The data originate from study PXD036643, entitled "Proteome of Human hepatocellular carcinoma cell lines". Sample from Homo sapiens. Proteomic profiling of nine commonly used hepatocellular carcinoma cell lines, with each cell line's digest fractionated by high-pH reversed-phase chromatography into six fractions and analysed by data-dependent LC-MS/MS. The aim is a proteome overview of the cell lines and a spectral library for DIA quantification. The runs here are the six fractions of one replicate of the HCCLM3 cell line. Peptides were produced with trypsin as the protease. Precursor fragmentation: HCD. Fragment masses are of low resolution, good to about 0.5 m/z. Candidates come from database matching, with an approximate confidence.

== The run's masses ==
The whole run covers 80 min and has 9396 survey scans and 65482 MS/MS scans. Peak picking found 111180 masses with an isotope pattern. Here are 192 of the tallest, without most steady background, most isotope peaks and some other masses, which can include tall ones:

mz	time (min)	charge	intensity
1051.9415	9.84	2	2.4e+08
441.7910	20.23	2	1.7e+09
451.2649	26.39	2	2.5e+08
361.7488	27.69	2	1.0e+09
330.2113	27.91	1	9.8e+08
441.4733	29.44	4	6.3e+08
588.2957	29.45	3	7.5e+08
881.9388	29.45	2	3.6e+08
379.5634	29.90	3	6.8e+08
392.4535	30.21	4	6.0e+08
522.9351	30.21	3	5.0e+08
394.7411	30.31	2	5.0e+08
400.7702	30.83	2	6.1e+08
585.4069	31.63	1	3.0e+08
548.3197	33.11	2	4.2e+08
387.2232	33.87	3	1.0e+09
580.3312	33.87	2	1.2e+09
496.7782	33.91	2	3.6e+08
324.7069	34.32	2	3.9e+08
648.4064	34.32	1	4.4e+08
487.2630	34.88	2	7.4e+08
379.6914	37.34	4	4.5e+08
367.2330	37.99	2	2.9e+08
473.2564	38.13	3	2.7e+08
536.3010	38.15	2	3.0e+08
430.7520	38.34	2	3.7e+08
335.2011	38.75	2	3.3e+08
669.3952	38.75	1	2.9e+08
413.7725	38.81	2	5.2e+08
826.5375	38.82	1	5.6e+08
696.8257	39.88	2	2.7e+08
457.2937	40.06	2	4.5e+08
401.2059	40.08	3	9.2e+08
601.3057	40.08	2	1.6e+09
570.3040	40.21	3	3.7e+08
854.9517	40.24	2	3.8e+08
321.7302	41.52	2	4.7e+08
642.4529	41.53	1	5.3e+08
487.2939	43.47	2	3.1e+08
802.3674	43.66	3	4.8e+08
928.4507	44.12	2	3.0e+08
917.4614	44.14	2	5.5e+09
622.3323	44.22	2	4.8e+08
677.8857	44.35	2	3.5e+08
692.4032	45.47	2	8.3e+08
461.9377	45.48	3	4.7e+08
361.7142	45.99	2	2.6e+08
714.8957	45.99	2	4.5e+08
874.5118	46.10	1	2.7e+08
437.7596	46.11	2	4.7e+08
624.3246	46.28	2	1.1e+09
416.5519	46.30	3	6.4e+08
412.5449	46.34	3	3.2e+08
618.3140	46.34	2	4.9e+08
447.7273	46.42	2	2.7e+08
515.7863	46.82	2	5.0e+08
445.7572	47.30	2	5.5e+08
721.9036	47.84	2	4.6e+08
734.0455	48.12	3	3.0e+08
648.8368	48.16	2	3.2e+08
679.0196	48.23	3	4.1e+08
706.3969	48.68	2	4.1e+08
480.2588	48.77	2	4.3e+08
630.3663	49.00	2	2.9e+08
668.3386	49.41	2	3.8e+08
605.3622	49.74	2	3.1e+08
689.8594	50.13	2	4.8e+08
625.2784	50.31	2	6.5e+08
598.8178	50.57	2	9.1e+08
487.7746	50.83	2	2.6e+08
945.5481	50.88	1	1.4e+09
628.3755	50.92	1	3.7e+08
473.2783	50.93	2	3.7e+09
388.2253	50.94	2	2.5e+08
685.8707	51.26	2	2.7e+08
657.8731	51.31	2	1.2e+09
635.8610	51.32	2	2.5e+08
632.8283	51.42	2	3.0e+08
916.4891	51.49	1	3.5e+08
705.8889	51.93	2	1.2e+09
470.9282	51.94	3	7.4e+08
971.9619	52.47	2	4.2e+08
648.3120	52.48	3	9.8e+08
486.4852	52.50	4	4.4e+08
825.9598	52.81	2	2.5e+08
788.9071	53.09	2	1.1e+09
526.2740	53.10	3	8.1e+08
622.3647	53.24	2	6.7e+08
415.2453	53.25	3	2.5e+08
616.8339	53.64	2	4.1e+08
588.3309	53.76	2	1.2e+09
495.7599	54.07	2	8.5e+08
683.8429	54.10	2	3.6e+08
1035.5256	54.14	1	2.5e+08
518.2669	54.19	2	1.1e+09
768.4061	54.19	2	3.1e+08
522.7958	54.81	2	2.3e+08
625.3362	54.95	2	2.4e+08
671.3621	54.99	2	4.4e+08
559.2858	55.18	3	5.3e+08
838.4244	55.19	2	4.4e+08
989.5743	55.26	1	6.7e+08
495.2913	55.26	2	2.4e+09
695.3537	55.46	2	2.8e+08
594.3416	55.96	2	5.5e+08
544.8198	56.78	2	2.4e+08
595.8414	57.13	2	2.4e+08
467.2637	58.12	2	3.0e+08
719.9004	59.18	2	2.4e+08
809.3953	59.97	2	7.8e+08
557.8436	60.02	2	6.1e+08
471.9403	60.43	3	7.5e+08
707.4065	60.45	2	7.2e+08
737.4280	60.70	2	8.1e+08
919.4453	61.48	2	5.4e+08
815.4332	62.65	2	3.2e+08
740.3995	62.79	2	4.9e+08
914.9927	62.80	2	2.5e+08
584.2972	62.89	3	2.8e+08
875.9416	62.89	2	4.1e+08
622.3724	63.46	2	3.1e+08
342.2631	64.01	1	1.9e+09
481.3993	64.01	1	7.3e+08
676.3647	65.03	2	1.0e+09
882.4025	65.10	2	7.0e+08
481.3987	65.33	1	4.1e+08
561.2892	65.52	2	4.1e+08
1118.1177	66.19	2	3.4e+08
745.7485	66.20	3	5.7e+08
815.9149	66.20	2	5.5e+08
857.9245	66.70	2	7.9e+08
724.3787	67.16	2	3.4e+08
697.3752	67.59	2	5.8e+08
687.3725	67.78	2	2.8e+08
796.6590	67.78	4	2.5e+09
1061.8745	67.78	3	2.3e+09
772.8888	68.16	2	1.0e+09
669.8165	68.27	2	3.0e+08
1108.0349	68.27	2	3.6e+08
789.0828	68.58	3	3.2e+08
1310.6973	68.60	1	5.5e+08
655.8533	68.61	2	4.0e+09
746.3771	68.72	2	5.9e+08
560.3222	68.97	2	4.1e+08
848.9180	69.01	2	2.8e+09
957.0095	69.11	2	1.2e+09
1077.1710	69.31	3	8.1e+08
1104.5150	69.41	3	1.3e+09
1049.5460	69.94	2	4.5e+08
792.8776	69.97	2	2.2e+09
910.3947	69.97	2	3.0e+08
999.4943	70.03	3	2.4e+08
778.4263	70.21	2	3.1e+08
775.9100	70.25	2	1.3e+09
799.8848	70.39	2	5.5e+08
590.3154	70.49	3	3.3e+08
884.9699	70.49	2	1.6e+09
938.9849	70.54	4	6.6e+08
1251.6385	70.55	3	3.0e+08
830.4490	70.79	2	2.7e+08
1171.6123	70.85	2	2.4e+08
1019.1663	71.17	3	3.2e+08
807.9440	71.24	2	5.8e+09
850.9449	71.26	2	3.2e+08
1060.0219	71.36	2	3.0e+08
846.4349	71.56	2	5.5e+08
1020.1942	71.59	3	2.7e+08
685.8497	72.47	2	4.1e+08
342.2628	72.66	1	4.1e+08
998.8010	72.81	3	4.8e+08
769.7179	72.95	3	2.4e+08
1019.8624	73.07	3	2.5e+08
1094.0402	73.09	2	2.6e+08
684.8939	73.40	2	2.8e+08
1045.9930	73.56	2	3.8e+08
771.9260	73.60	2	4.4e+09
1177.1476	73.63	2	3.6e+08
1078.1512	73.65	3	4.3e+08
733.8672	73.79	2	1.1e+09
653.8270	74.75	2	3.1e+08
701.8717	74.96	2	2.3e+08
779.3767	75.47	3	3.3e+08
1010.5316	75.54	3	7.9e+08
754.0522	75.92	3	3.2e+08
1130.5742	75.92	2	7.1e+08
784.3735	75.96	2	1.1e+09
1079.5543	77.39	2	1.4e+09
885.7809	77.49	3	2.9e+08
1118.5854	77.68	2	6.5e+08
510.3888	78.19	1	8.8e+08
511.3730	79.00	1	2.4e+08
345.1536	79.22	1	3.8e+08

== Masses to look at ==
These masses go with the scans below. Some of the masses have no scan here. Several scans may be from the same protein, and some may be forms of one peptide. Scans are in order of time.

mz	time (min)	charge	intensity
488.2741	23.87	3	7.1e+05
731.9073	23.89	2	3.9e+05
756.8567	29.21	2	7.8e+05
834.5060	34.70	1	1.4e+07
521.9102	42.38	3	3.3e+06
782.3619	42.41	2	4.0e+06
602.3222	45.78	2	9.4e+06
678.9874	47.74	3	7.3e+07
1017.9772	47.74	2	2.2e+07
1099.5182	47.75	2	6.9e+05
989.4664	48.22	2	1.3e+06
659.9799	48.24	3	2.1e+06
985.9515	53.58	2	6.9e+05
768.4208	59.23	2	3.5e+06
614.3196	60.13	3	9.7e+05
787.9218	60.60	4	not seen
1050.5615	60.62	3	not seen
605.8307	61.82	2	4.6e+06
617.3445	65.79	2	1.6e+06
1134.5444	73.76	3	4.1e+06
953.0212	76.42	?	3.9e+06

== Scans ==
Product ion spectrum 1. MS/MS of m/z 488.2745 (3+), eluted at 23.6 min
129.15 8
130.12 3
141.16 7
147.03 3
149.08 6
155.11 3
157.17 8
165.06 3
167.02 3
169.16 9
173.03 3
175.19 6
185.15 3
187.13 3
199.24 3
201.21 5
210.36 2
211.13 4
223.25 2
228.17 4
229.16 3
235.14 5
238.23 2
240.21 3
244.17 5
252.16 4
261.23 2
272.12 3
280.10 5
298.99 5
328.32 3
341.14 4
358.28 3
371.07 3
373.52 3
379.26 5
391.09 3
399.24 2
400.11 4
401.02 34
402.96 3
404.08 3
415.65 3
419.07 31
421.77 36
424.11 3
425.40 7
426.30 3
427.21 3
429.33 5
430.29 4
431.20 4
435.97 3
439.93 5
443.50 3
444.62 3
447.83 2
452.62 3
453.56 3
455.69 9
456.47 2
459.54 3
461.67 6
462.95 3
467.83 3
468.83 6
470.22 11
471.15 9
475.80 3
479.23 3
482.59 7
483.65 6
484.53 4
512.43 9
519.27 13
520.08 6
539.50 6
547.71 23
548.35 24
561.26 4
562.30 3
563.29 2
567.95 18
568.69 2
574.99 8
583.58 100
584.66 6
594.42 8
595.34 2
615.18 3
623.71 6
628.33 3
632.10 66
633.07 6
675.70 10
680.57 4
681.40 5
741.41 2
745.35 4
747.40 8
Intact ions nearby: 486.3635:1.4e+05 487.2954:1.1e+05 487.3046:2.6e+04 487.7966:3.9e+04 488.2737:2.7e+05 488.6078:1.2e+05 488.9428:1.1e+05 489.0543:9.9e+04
Suggested sequence: [+42.0106]-ASPAASSVRPPRPK
Reliability: 99%
Other possibilities: none
Fragment assignments: 147.03 (y1), 244.17 (y2), 594.42 (y5), 512.43 (y9++), 547.71 (y10++), 583.58 (y11++), 632.10 (y12++), 421.77 (y12+++), 675.70 (y13++), 595.34 (y5 isotope)

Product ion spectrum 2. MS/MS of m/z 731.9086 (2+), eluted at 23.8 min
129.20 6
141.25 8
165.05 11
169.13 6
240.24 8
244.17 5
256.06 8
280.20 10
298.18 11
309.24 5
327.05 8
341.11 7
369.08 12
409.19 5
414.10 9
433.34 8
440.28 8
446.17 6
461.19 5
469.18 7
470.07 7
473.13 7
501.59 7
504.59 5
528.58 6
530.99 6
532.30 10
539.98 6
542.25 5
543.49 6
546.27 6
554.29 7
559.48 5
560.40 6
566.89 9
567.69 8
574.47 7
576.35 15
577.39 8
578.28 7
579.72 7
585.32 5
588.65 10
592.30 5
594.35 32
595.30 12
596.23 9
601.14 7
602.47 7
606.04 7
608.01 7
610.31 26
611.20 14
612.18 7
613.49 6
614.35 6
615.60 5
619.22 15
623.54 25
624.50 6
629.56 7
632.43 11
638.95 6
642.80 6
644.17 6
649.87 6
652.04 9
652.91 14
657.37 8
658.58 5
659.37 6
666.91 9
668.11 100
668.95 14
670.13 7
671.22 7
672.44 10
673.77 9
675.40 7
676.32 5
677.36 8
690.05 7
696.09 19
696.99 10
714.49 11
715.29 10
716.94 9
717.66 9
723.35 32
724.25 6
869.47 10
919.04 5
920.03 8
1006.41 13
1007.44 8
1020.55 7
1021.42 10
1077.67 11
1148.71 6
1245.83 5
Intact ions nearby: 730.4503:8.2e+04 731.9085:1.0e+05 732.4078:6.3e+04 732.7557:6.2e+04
Suggested sequence: [+42.0106]-ASPAASSVRPPRPK
Reliability: 99%
Other possibilities: none
Fragment assignments: 244.17 (y2), 594.35 (y5), 298.18 (b3), 369.08 (b4), 440.28 (b5), 614.35 (b7), 869.47 (b9), 532.30 (b11++), 576.35 (y5-H2O), 1077.67 (y10-NH3), 1148.71 (y11-NH3), 280.20 (b3-H2O), 341.11 (a4), 723.35 (p-H2O++), 595.30 (y5 isotope)

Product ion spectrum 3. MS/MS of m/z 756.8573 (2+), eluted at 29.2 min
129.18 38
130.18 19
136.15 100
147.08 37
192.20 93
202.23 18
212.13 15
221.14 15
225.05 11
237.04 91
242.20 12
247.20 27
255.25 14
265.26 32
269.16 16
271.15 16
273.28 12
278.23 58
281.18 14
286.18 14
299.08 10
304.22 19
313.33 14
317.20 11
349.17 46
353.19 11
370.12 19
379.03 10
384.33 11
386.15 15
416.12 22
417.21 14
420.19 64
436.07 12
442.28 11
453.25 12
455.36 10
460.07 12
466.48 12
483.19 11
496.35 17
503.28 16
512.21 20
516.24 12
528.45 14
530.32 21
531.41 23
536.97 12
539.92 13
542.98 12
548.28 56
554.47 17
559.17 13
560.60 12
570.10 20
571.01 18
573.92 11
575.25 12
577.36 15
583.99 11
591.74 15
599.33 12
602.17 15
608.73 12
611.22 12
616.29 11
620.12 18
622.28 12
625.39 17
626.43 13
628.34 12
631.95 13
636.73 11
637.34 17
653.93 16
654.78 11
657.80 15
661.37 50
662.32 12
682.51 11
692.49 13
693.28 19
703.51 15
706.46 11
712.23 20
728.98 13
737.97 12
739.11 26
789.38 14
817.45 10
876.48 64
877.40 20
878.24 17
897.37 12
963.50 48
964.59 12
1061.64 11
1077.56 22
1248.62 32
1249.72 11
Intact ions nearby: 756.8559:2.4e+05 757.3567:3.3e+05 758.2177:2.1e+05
Suggested sequence: YTGNNSSQIQAAMK
Reliability: 99%
Other possibilities: none
Fragment assignments: 147.08 (y1), 278.23 (y2), 349.17 (y3), 420.19 (y4), 548.28 (y5), 661.37 (y6), 789.38 (y7), 876.48 (y8), 963.50 (y9), 1077.56 (y10), 1248.62 (y12), 265.26 (b2), 436.07 (b4), 637.34 (b6), 129.18 (y1-H2O), 247.20 (b2-H2O), 304.22 (b3-H2O), 237.04 (a2), 662.32 (y6 isotope), 877.40 (y8 isotope), 964.59 (y9 isotope), 1249.72 (y12 isotope)

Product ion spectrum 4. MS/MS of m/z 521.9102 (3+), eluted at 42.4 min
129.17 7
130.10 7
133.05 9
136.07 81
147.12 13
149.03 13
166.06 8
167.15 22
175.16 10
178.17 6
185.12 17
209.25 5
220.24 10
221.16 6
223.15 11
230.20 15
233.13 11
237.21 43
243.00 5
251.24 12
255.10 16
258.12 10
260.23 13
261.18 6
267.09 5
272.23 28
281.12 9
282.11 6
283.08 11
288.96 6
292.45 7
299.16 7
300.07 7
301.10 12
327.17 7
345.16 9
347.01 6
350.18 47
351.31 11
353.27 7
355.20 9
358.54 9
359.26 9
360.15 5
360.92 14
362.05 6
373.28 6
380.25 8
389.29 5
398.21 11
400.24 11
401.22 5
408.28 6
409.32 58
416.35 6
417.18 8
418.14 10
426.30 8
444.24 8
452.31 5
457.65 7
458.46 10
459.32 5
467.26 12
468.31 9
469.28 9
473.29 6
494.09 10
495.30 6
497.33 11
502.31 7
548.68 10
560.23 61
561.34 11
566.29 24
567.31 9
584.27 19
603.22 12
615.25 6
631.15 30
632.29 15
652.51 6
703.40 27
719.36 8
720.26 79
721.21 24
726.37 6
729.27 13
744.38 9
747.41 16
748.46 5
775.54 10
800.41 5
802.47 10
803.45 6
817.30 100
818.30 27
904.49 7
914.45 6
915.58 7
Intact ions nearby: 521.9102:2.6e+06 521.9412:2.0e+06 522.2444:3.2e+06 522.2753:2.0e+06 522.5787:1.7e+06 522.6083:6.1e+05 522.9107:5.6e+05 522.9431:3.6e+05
Suggested sequence: VHLFSYPC[+57.0215]C[+57.0215]QPR
Reliability: 99%
Other possibilities: none
Fragment assignments: 175.16 (y1), 272.23 (y2), 400.24 (y3), 560.23 (y4), 720.26 (y5), 817.30 (y6), 409.32 (y6++), 237.21 (b2), 350.18 (b3), 497.33 (b4), 584.27 (b5), 747.41 (b6), 255.10 (y2-NH3), 566.29 (b5-H2O), 136.07 (immonium Y), 351.31 (b3 isotope), 561.34 (y4 isotope), 567.31 (b5-H2O isotope), 721.21 (y5 isotope), 748.46 (b6 isotope), 818.30 (y6 isotope)

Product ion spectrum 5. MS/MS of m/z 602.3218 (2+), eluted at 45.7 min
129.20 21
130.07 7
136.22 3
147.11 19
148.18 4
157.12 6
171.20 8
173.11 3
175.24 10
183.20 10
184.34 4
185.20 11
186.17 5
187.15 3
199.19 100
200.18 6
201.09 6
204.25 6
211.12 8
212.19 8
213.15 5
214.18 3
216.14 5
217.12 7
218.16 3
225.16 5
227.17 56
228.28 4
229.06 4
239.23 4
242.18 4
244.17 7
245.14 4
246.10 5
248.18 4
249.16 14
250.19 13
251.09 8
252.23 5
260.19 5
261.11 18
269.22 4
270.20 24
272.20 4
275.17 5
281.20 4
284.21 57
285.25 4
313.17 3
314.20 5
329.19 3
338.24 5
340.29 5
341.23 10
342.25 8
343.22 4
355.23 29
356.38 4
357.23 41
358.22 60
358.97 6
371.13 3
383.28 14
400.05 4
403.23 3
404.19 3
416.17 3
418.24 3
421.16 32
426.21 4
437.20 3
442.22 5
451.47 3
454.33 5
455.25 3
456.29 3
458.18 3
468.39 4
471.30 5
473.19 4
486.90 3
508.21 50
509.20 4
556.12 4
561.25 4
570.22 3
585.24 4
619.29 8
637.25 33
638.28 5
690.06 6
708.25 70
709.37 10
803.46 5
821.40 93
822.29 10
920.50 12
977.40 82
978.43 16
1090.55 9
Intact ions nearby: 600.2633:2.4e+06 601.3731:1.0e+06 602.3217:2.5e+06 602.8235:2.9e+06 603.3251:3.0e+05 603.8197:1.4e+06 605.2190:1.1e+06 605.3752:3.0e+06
Suggested sequence: LLGVLAESC[+57.0215]GGK
Reliability: 99%
Other possibilities: none
Fragment assignments: 147.11 (y1), 204.25 (y2), 261.11 (y3), 421.16 (y4), 508.21 (y5), 637.25 (y6), 708.25 (y7), 821.40 (y8), 920.50 (y9), 977.40 (y10), 1090.55 (y11), 227.17 (b2), 284.21 (b3), 383.28 (b4), 244.17 (y3-NH3), 619.29 (y6-H2O), 803.46 (y8-H2O), 199.19 (a2), 355.23 (a4), 468.39 (a5), 509.20 (y5 isotope), 638.28 (y6 isotope), 709.37 (y7 isotope), 822.29 (y8 isotope), 978.43 (y10 isotope)

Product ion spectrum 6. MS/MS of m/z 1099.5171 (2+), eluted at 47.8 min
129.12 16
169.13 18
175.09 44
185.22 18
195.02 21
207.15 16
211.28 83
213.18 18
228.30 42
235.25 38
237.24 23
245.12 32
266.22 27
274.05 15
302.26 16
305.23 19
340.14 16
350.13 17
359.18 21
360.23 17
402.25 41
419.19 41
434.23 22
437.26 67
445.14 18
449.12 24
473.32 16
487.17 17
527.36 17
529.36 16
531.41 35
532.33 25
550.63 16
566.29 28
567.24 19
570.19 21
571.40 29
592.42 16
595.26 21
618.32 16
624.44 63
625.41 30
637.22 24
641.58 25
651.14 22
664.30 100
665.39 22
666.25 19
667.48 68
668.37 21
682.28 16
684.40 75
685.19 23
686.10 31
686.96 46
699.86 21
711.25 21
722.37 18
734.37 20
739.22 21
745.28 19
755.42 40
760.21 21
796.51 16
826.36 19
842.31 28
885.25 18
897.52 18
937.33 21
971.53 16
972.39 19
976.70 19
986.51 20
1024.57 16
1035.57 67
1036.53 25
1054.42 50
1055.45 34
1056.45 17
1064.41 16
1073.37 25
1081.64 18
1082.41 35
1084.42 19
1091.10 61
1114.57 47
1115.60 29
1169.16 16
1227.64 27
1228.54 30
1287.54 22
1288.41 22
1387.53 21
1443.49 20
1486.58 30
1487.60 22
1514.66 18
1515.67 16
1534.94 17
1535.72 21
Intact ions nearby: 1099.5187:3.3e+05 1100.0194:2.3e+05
Suggested sequence: ARPHSDFC[+57.0215]LGC[+57.0215]AAAPPAPFR
Reliability: 99%
Other possibilities: none
Fragment assignments: 175.09 (y1), 419.19 (y3), 684.40 (y6), 755.42 (y7), 826.36 (y8), 897.52 (y9), 529.36 (y10++), 1114.57 (y11), 1227.64 (y12), 1387.53 (y13), 228.30 (b2), 664.30 (b6), 971.53 (b8), 1084.42 (b9), 686.96 (b12++), 1443.49 (b13), 1514.66 (b14), 402.25 (y3-NH3), 445.14 (b4-NH3), 434.23 (a4), 665.39 (b6 isotope), 1115.60 (y11 isotope), 1515.67 (b14 isotope)

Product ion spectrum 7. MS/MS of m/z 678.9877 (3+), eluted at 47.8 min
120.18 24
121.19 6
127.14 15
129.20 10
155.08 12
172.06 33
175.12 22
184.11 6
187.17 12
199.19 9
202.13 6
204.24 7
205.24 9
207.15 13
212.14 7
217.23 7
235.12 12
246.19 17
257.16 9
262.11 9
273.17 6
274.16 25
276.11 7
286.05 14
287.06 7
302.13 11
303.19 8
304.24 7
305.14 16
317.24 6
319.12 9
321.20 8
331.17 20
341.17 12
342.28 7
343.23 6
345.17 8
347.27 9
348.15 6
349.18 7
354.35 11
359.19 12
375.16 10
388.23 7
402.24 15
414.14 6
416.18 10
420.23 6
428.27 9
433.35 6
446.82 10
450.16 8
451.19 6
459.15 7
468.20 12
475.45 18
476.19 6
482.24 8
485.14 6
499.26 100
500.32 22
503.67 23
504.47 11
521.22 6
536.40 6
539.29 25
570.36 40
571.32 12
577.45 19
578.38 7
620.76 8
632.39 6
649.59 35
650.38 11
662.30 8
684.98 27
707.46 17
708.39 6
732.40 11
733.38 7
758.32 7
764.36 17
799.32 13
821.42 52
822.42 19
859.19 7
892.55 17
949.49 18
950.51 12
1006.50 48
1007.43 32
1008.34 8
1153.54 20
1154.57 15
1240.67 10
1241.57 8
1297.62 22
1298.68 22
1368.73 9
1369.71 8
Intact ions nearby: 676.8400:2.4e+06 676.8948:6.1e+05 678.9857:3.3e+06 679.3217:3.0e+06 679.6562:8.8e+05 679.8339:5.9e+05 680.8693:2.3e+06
Suggested sequence: GNFGGSFAGSFGGAGGHAPGVAR
Reliability: 99%
Other possibilities: none
Fragment assignments: 175.12 (y1), 246.19 (y2), 345.17 (y3), 402.24 (y4), 499.26 (y5), 570.36 (y6), 707.46 (y7), 354.35 (y7++), 764.36 (y8), 821.42 (y9), 892.55 (y10), 446.82 (y10++), 949.49 (y11), 475.45 (y11++), 1006.50 (y12), 503.67 (y12++), 1153.54 (y13), 577.45 (y13++), 1240.67 (y14), 620.76 (y14++), 1297.62 (y15), 649.59 (y15++), 1368.73 (y16), 684.98 (y16++), 758.32 (y17++), 859.19 (y20++), 172.06 (b2), 319.12 (b3), 482.24 (y5-NH3), 155.08 (b2-NH3), 302.13 (b3-NH3), 416.18 (b5-NH3), 120.18 (immonium F), 500.32 (y5 isotope), 571.32 (y6 isotope), 708.39 (y7 isotope), 822.42 (y9 isotope), 950.51 (y11 isotope), 1007.43 (y12 isotope), 1154.57 (y13 isotope), 1241.57 (y14 isotope), 1298.68 (y15 isotope), 1369.71 (y16 isotope)

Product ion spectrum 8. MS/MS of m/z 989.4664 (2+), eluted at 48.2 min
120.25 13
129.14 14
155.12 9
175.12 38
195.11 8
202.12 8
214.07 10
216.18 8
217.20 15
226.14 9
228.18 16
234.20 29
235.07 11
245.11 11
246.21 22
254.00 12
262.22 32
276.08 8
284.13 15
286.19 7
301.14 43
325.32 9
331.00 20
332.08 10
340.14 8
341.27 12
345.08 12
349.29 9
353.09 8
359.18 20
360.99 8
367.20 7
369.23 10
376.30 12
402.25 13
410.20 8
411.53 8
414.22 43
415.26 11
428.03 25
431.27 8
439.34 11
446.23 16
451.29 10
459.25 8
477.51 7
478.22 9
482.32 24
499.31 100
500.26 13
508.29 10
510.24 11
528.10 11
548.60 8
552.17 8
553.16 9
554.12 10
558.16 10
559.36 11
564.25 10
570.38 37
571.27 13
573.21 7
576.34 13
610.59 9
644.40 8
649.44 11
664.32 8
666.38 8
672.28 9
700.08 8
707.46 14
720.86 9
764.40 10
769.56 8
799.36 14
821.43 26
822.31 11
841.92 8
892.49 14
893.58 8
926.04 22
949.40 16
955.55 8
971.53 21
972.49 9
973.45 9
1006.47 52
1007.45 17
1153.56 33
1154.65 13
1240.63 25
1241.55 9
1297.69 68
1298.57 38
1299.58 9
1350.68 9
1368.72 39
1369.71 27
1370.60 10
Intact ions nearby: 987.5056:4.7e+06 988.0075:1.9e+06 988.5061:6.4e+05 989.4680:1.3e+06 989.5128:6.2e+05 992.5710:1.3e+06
Compared with scan 7, this peptide measures about 57.02 Da lighter. Shared peaks include scan 7's y10, y11, y12, y13, y14, y15, y15++ and y16. Shifted by that mass: scan 7's b3 to 262.22 (b2 here).
Suggested sequence: NFGGSFAGSFGGAGGHAPGVAR
Reliability: 99%
Other possibilities: none
Fragment assignments: 175.12 (y1), 246.21 (y2), 402.25 (y4), 499.31 (y5), 570.38 (y6), 707.46 (y7), 764.40 (y8), 821.43 (y9), 892.49 (y10), 949.40 (y11), 1006.47 (y12), 1153.56 (y13), 1240.63 (y14), 1297.69 (y15), 649.44 (y15++), 1368.72 (y16), 262.22 (b2), 376.30 (b4), 228.18 (y2-H2O), 482.32 (y5-NH3), 1350.68 (y16-H2O), 245.11 (b2-NH3), 301.14 (b3-H2O), 359.18 (b4-NH3), 446.23 (b5-NH3), 664.32 (b7-NH3), 955.55 (b10-NH3), 234.20 (a2), 500.26 (y5 isotope), 571.27 (y6 isotope), 822.31 (y9 isotope), 893.58 (y10 isotope), 1007.45 (y12 isotope), 1154.65 (y13 isotope), 1241.55 (y14 isotope), 1298.57 (y15 isotope), 1369.71 (y16 isotope)

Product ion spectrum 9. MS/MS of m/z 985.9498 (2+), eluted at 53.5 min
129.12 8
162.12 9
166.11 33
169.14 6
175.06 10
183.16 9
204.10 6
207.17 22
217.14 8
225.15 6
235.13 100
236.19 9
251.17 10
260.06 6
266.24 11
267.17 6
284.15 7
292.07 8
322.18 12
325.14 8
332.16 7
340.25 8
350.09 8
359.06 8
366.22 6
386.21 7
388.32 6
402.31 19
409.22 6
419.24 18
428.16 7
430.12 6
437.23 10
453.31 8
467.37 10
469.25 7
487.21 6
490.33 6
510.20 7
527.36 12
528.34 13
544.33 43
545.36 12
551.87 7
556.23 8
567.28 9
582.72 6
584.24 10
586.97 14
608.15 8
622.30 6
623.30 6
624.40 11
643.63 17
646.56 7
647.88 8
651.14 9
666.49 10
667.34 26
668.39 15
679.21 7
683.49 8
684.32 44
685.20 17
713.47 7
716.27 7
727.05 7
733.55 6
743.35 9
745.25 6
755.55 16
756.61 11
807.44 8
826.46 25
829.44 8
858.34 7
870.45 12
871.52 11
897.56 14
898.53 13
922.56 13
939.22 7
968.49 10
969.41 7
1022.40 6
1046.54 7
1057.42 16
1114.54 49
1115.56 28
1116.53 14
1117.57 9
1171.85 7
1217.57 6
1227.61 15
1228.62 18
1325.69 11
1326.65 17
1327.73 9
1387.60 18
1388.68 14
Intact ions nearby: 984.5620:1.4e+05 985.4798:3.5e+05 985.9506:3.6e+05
Against scan 6, this peptide measures about 227.13 Da lighter. The peaks in common include scan 6's y3, y6, y7, y8, y9, y11, y12 and y13. Moved by the same mass: scan 6's b6 to 437.23 (b4 here).
Suggested sequence: PHSDFC[+57.0215]LGC[+57.0215]AAAPPAPFR
Reliability: 99%
Other possibilities: none
Fragment assignments: 175.06 (y1), 419.24 (y3), 490.33 (y4), 684.32 (y6), 755.55 (y7), 826.46 (y8), 897.56 (y9), 1057.42 (y10), 1114.54 (y11), 1227.61 (y12), 1387.60 (y13), 235.13 (b2), 437.23 (b4), 584.24 (b5), 402.31 (y3-NH3), 666.49 (y6-H2O), 667.34 (y6-NH3), 217.14 (b2-H2O), 207.17 (a2), 409.22 (a4), 556.23 (a5), 716.27 (a6), 829.44 (a7), 322.18 (b3 or y2), 668.39 (y6-NH3 isotope), 685.20 (y6 isotope), 1115.56 (y11 isotope), 1388.68 (y13 isotope)

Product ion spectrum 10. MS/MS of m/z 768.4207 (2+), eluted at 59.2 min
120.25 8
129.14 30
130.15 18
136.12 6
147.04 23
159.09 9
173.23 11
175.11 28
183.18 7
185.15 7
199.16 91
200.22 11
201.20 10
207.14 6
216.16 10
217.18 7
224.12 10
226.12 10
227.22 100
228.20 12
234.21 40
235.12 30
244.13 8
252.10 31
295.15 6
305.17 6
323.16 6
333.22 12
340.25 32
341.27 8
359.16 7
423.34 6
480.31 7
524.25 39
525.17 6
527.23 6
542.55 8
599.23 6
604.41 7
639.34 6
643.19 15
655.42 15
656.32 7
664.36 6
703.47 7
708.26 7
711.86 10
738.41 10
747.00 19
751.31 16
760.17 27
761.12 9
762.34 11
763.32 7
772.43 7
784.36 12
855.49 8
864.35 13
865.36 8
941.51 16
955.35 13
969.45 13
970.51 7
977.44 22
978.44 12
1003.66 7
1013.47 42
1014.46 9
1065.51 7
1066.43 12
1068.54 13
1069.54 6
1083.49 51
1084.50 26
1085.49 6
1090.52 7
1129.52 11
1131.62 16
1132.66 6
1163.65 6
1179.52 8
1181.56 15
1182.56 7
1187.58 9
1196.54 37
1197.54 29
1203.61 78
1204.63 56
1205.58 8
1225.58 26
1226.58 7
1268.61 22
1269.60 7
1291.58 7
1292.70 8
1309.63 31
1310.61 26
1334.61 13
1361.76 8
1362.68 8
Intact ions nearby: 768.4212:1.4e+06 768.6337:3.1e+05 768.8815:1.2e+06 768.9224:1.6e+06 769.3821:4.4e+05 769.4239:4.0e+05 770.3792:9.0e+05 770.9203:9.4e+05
Suggested sequence: LLLINNAGSLGDVSK + a sodium ion in place of a proton (+21.982 Da) (site open)
Reliability: 90%
Other possibilities: none
Fragment assignments: 147.04 (y1), 234.21 (y2), 333.22 (y3), 527.23 (y5), 784.36 (y8), 855.49 (y9), 969.45 (y10), 1083.49 (y11), 1196.54 (y12), 1309.63 (y13), 655.42 (y13++), 711.86 (y14++), 227.22 (b2), 340.25 (b3), 1203.61 (b12), 129.14 (y1-H2O), 216.16 (y2-H2O), 1065.51 (y11-H2O), 1066.43 (y11-NH3), 1179.52 (y12-NH3), 1291.58 (y13-H2O), 1292.70 (y13-NH3), 664.36 (b6-NH3), 199.16 (a2), 1361.76 (a14), 970.51 (y10 isotope), 1084.50 (y11 isotope), 1197.54 (y12 isotope), 1204.63 (b12 isotope), 1310.61 (y13 isotope)

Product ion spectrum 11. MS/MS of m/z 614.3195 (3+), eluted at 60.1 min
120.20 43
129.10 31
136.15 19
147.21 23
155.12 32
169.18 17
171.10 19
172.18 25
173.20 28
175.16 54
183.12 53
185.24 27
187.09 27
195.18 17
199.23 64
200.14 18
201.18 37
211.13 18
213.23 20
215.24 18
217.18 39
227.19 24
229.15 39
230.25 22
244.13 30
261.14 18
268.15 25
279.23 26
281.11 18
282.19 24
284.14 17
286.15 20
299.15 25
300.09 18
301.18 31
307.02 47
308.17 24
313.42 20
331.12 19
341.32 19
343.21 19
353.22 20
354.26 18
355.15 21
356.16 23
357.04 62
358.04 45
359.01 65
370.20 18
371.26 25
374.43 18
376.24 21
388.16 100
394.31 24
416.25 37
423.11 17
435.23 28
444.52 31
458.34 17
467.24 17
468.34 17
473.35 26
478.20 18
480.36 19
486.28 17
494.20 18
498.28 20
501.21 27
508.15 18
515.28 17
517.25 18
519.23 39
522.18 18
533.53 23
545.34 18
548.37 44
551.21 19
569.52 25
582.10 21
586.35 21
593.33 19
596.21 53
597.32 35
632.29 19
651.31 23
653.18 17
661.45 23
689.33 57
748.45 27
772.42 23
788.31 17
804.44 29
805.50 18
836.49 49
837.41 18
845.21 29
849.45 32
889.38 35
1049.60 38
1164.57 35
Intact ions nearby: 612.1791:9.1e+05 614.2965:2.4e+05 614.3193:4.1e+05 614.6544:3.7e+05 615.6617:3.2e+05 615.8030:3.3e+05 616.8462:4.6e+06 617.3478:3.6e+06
Suggested sequence: QAVLGAHDGGVFGLC[+57.0215]ALR
Reliability: 99%
Other possibilities: none
Fragment assignments: 175.16 (y1), 519.23 (y4), 632.29 (y5), 689.33 (y6), 836.49 (y7), 1049.60 (y10), 1164.57 (y11), 651.31 (y12++), 299.15 (b3), 849.45 (b9), 183.12 (b2-NH3), 282.19 (b3-NH3), 416.25 (b9-H2O++), 120.20 (immonium F), 837.41 (y7 isotope)

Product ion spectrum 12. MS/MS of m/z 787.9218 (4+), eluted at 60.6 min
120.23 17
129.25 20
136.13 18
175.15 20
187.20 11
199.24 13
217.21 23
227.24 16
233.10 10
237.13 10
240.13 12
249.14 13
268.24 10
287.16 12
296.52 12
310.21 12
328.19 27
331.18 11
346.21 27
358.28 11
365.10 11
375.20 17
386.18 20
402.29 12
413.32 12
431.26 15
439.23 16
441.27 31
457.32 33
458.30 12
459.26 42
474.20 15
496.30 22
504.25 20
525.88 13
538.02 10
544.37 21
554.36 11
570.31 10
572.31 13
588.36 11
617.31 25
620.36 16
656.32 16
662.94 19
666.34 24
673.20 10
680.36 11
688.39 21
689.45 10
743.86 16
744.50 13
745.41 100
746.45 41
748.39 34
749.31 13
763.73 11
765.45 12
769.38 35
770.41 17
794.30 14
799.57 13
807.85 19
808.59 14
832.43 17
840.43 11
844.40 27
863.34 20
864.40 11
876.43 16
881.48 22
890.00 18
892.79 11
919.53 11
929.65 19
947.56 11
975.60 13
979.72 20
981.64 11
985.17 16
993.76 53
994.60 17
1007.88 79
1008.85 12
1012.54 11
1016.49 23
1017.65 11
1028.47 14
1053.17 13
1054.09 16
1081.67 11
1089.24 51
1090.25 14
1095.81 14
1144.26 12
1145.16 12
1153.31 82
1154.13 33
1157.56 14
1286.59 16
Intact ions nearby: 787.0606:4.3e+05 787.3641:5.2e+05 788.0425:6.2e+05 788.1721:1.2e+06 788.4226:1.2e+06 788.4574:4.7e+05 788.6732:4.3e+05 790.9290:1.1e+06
Suggested sequence: KPEVLRPETPRPVDIGSGGFGDVGALESLR
Reliability: 99%
Other possibilities: none
Fragment assignments: 175.15 (y1), 375.20 (y3), 504.25 (y4), 617.31 (y5), 688.39 (y6), 745.41 (y7), 844.40 (y8), 1016.49 (y10), 1007.88 (y29+++), 525.88 (b9++), 993.76 (b19++), 1095.81 (b21++), 1153.31 (b22++), 769.38 (b22+++), 689.45 (y6 isotope), 746.45 (y7 isotope), 1017.65 (y10 isotope)

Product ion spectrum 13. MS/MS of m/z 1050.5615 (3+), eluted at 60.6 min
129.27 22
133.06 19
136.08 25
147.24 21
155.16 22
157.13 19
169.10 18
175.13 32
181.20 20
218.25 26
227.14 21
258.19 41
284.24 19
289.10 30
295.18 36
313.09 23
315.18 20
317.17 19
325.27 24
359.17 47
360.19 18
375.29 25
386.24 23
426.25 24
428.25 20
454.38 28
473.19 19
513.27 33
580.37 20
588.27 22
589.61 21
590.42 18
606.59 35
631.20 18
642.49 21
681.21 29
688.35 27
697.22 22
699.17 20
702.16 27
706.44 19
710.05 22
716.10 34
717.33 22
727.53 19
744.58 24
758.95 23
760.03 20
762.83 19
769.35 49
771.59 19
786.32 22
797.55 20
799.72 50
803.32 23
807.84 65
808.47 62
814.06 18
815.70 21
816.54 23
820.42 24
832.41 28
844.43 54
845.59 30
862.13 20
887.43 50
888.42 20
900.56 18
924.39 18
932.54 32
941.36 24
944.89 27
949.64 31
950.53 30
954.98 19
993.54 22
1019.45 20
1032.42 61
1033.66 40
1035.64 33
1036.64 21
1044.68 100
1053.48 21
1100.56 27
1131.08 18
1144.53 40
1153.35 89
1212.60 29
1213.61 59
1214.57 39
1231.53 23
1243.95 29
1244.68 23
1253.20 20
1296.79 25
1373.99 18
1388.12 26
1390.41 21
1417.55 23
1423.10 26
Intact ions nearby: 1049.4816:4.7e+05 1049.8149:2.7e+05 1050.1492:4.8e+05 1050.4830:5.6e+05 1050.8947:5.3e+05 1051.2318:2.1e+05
Suggested sequence: KPEVLRPETPRPVDIGSGGFGDVGALESLR via the M+1 peak
Reliability: 90%
Other possibilities: none
Fragment assignments: 175.13 (y1), 375.29 (y3), 688.35 (y6), 844.43 (y8), 1100.56 (y22++), 1213.61 (y24++), 454.38 (b4), 284.24 (b5++), 820.42 (b7), 949.64 (b8), 807.84 (b14++), 993.54 (b19++), 1153.35 (b22++), 769.35 (b22+++), 1231.53 (b24++), 1388.12 (b27++), 157.13 (y1-H2O), 706.44 (b6-NH3), 932.54 (y27+++ or b8-NH3), 845.59 (y8 isotope)

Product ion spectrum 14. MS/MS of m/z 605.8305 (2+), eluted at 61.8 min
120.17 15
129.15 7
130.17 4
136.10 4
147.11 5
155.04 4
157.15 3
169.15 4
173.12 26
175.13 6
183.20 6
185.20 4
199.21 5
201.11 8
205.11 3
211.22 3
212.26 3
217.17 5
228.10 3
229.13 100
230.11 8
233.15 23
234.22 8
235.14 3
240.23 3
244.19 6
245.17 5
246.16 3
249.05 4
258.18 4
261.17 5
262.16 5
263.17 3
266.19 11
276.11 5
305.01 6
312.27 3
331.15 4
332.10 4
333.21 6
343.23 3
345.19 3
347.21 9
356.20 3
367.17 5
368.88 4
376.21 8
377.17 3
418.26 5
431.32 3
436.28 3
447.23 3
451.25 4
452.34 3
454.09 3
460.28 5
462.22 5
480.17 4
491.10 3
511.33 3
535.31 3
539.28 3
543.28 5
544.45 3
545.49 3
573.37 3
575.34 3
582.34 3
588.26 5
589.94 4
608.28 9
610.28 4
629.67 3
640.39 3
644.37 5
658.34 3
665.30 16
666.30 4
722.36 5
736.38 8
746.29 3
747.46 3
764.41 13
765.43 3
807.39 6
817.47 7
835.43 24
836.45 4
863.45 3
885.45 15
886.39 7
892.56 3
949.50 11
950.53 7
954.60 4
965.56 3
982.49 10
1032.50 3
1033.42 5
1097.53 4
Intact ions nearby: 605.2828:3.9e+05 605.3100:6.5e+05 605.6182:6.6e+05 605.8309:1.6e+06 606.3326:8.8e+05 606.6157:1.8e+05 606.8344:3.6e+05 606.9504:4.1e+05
Suggested sequence: HQTLQGVAFPI
Reliability: 99%
Other possibilities: none
Fragment assignments: 229.13 (y2), 376.21 (y3), 447.23 (y4), 266.19 (b2), 367.17 (b3), 480.17 (b4), 608.28 (b5), 665.30 (b6), 764.41 (b7), 835.43 (b8), 982.49 (b9), 249.05 (b2-NH3), 462.22 (b4-H2O), 817.47 (b8-H2O), 965.56 (b9-NH3), 120.17 (immonium F), 666.30 (b6 isotope), 765.43 (b7 isotope), 836.45 (b8 isotope)

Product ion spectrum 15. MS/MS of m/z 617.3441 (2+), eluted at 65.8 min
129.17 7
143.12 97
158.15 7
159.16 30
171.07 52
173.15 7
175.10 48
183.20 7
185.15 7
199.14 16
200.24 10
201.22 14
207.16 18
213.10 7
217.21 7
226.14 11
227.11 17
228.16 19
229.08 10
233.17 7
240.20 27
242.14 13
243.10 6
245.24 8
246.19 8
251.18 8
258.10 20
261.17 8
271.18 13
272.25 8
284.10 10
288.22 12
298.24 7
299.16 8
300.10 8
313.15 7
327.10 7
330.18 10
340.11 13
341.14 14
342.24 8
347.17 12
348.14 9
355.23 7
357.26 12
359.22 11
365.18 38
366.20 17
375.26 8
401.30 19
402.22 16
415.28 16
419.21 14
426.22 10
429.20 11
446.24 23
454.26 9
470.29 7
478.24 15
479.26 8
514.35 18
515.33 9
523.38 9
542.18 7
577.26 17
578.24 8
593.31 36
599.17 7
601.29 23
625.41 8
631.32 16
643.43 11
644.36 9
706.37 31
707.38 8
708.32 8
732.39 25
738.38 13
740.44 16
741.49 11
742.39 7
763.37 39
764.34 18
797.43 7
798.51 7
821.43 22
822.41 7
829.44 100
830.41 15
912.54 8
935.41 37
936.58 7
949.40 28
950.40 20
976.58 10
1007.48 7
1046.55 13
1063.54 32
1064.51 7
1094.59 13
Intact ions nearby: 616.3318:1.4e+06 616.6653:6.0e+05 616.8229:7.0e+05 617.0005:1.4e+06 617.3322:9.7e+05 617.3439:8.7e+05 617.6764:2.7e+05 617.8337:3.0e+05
Suggested sequence: GISFPTTELLR
Reliability: 99%
Other possibilities: none
Fragment assignments: 175.10 (y1), 288.22 (y2), 401.30 (y3), 631.32 (y5), 732.39 (y6), 829.44 (y7), 415.28 (y7++), 976.58 (y8), 1063.54 (y9), 171.07 (b2), 258.10 (b3), 158.15 (y1-NH3), 271.18 (y2-NH3), 1046.55 (y9-NH3), 240.20 (b3-H2O), 143.12 (a2), 830.41 (y7 isotope), 1064.51 (y9 isotope)

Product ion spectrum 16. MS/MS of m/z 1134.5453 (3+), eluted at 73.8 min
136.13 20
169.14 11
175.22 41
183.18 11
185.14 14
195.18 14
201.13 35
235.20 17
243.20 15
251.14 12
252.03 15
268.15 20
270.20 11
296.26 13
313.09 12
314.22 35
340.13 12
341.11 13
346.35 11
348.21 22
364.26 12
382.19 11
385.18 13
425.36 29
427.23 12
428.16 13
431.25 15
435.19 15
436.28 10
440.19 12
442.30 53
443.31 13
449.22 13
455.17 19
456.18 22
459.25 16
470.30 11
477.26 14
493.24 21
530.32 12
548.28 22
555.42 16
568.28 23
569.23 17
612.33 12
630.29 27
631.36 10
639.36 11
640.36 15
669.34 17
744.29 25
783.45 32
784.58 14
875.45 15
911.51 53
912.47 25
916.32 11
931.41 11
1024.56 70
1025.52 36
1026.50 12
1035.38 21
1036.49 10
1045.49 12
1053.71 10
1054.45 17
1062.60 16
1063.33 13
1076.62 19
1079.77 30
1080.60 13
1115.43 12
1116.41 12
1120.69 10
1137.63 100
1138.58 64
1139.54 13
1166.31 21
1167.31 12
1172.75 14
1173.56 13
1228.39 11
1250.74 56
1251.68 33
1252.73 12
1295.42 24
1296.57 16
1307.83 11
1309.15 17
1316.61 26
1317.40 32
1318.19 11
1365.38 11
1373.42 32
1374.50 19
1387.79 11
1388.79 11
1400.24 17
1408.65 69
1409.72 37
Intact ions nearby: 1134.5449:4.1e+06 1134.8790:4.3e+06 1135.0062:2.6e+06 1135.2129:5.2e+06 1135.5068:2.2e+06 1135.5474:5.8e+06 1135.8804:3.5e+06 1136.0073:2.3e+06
Suggested sequence: ETGANLAIC[+57.0215]QWGFDDEANHLLLQNNLPAVR + a sodium ion in place of a proton (+21.982 Da) (site open)
Reliability: 90%
Other possibilities: none
Fragment assignments: 175.22 (y1), 442.30 (y4), 555.42 (y5), 669.34 (y6), 783.45 (y7), 911.51 (y8), 1024.56 (y9), 1137.63 (y10), 1250.74 (y11), 1387.79 (y12), 1079.77 (y19++), 1172.75 (y20++), 1316.61 (y22++), 1373.42 (y23++), 1408.65 (y24++), 1076.62 (b19++), 1120.69 (y10-NH3), 341.11 (b4-H2O), 455.17 (b5-H2O), 568.28 (b6-H2O), 456.18 (b5-NH3 or y8++), 443.31 (y4 isotope), 784.58 (y7 isotope), 1025.52 (y9 isotope), 1138.58 (y10 isotope), 1251.68 (y11 isotope), 1388.79 (y12 isotope)

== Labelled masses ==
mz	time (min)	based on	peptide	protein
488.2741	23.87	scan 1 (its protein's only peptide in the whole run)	[+42.0106]-ASPAASSVRPPRPK	PRKRIP1 (rests on one peptide)
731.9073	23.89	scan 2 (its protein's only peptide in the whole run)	[+42.0106]-ASPAASSVRPPRPK	PRKRIP1 (rests on one peptide)
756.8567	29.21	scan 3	YTGNNSSQIQAAMK	TOMM70
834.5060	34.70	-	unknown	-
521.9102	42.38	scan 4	VHLFSYPC[+57.0215]C[+57.0215]QPR	EML2
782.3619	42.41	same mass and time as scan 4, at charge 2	VHLFSYPC[+57.0215]C[+57.0215]QPR	EML2
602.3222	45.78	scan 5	LLGVLAESC[+57.0215]GGK	TARS2
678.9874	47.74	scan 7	GNFGGSFAGSFGGAGGHAPGVAR	HNRNPM
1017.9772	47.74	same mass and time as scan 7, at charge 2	GNFGGSFAGSFGGAGGHAPGVAR	HNRNPM
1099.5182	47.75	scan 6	ARPHSDFC[+57.0215]LGC[+57.0215]AAAPPAPFR	TNFRSF12A
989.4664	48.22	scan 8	NFGGSFAGSFGGAGGHAPGVAR	HNRNPM
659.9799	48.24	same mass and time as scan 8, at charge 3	NFGGSFAGSFGGAGGHAPGVAR	HNRNPM
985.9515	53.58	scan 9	PHSDFC[+57.0215]LGC[+57.0215]AAAPPAPFR	TNFRSF12A
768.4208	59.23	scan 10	LLLINNAGSLGDVSK and a sodium ion in place of a proton (+21.982 Da), position not fixed by the fragments	SPR
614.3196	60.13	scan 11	QAVLGAHDGGVFGLC[+57.0215]ALR	EML2
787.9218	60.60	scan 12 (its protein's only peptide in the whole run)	KPEVLRPETPRPVDIGSGGFGDVGALESLR	CASP9 (rests on one peptide)
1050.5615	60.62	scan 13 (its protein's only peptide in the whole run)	KPEVLRPETPRPVDIGSGGFGDVGALESLR via the M+1 peak	CASP9 (rests on one peptide)
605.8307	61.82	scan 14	HQTLQGVAFPI	TWF1
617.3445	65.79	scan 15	GISFPTTELLR	TARS2
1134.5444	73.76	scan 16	ETGANLAIC[+57.0215]QWGFDDEANHLLLQNNLPAVR with a sodium ion in place of a proton (+21.982 Da); the site is not settled	CCT5
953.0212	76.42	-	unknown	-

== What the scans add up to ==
- Scans 4 and 11: 2 peptides of Echinoderm microtubule-associated protein-like 2 (EML2, O95834). These scans cover residues 287-304 and 597-608 of its 649 residues.
- Scans 5 and 15: 2 peptides of Threonine--tRNA ligase, mitochondrial (TARS2, Q9BW92). These scans cover residues 278-288 and 595-606 of its 718 residues.
- Scans 6 and 9: 2 peptides of Tumor necrosis factor receptor superfamily member 12A (TNFRSF12A, Q9NP84). These scans cover residues 57-76 of its 129 residues.
- Scans 7 and 8: 2 peptides of Heterogeneous nuclear ribonucleoprotein M (HNRNPM, P52272). These scans cover residues 628-650 of its 730 residues.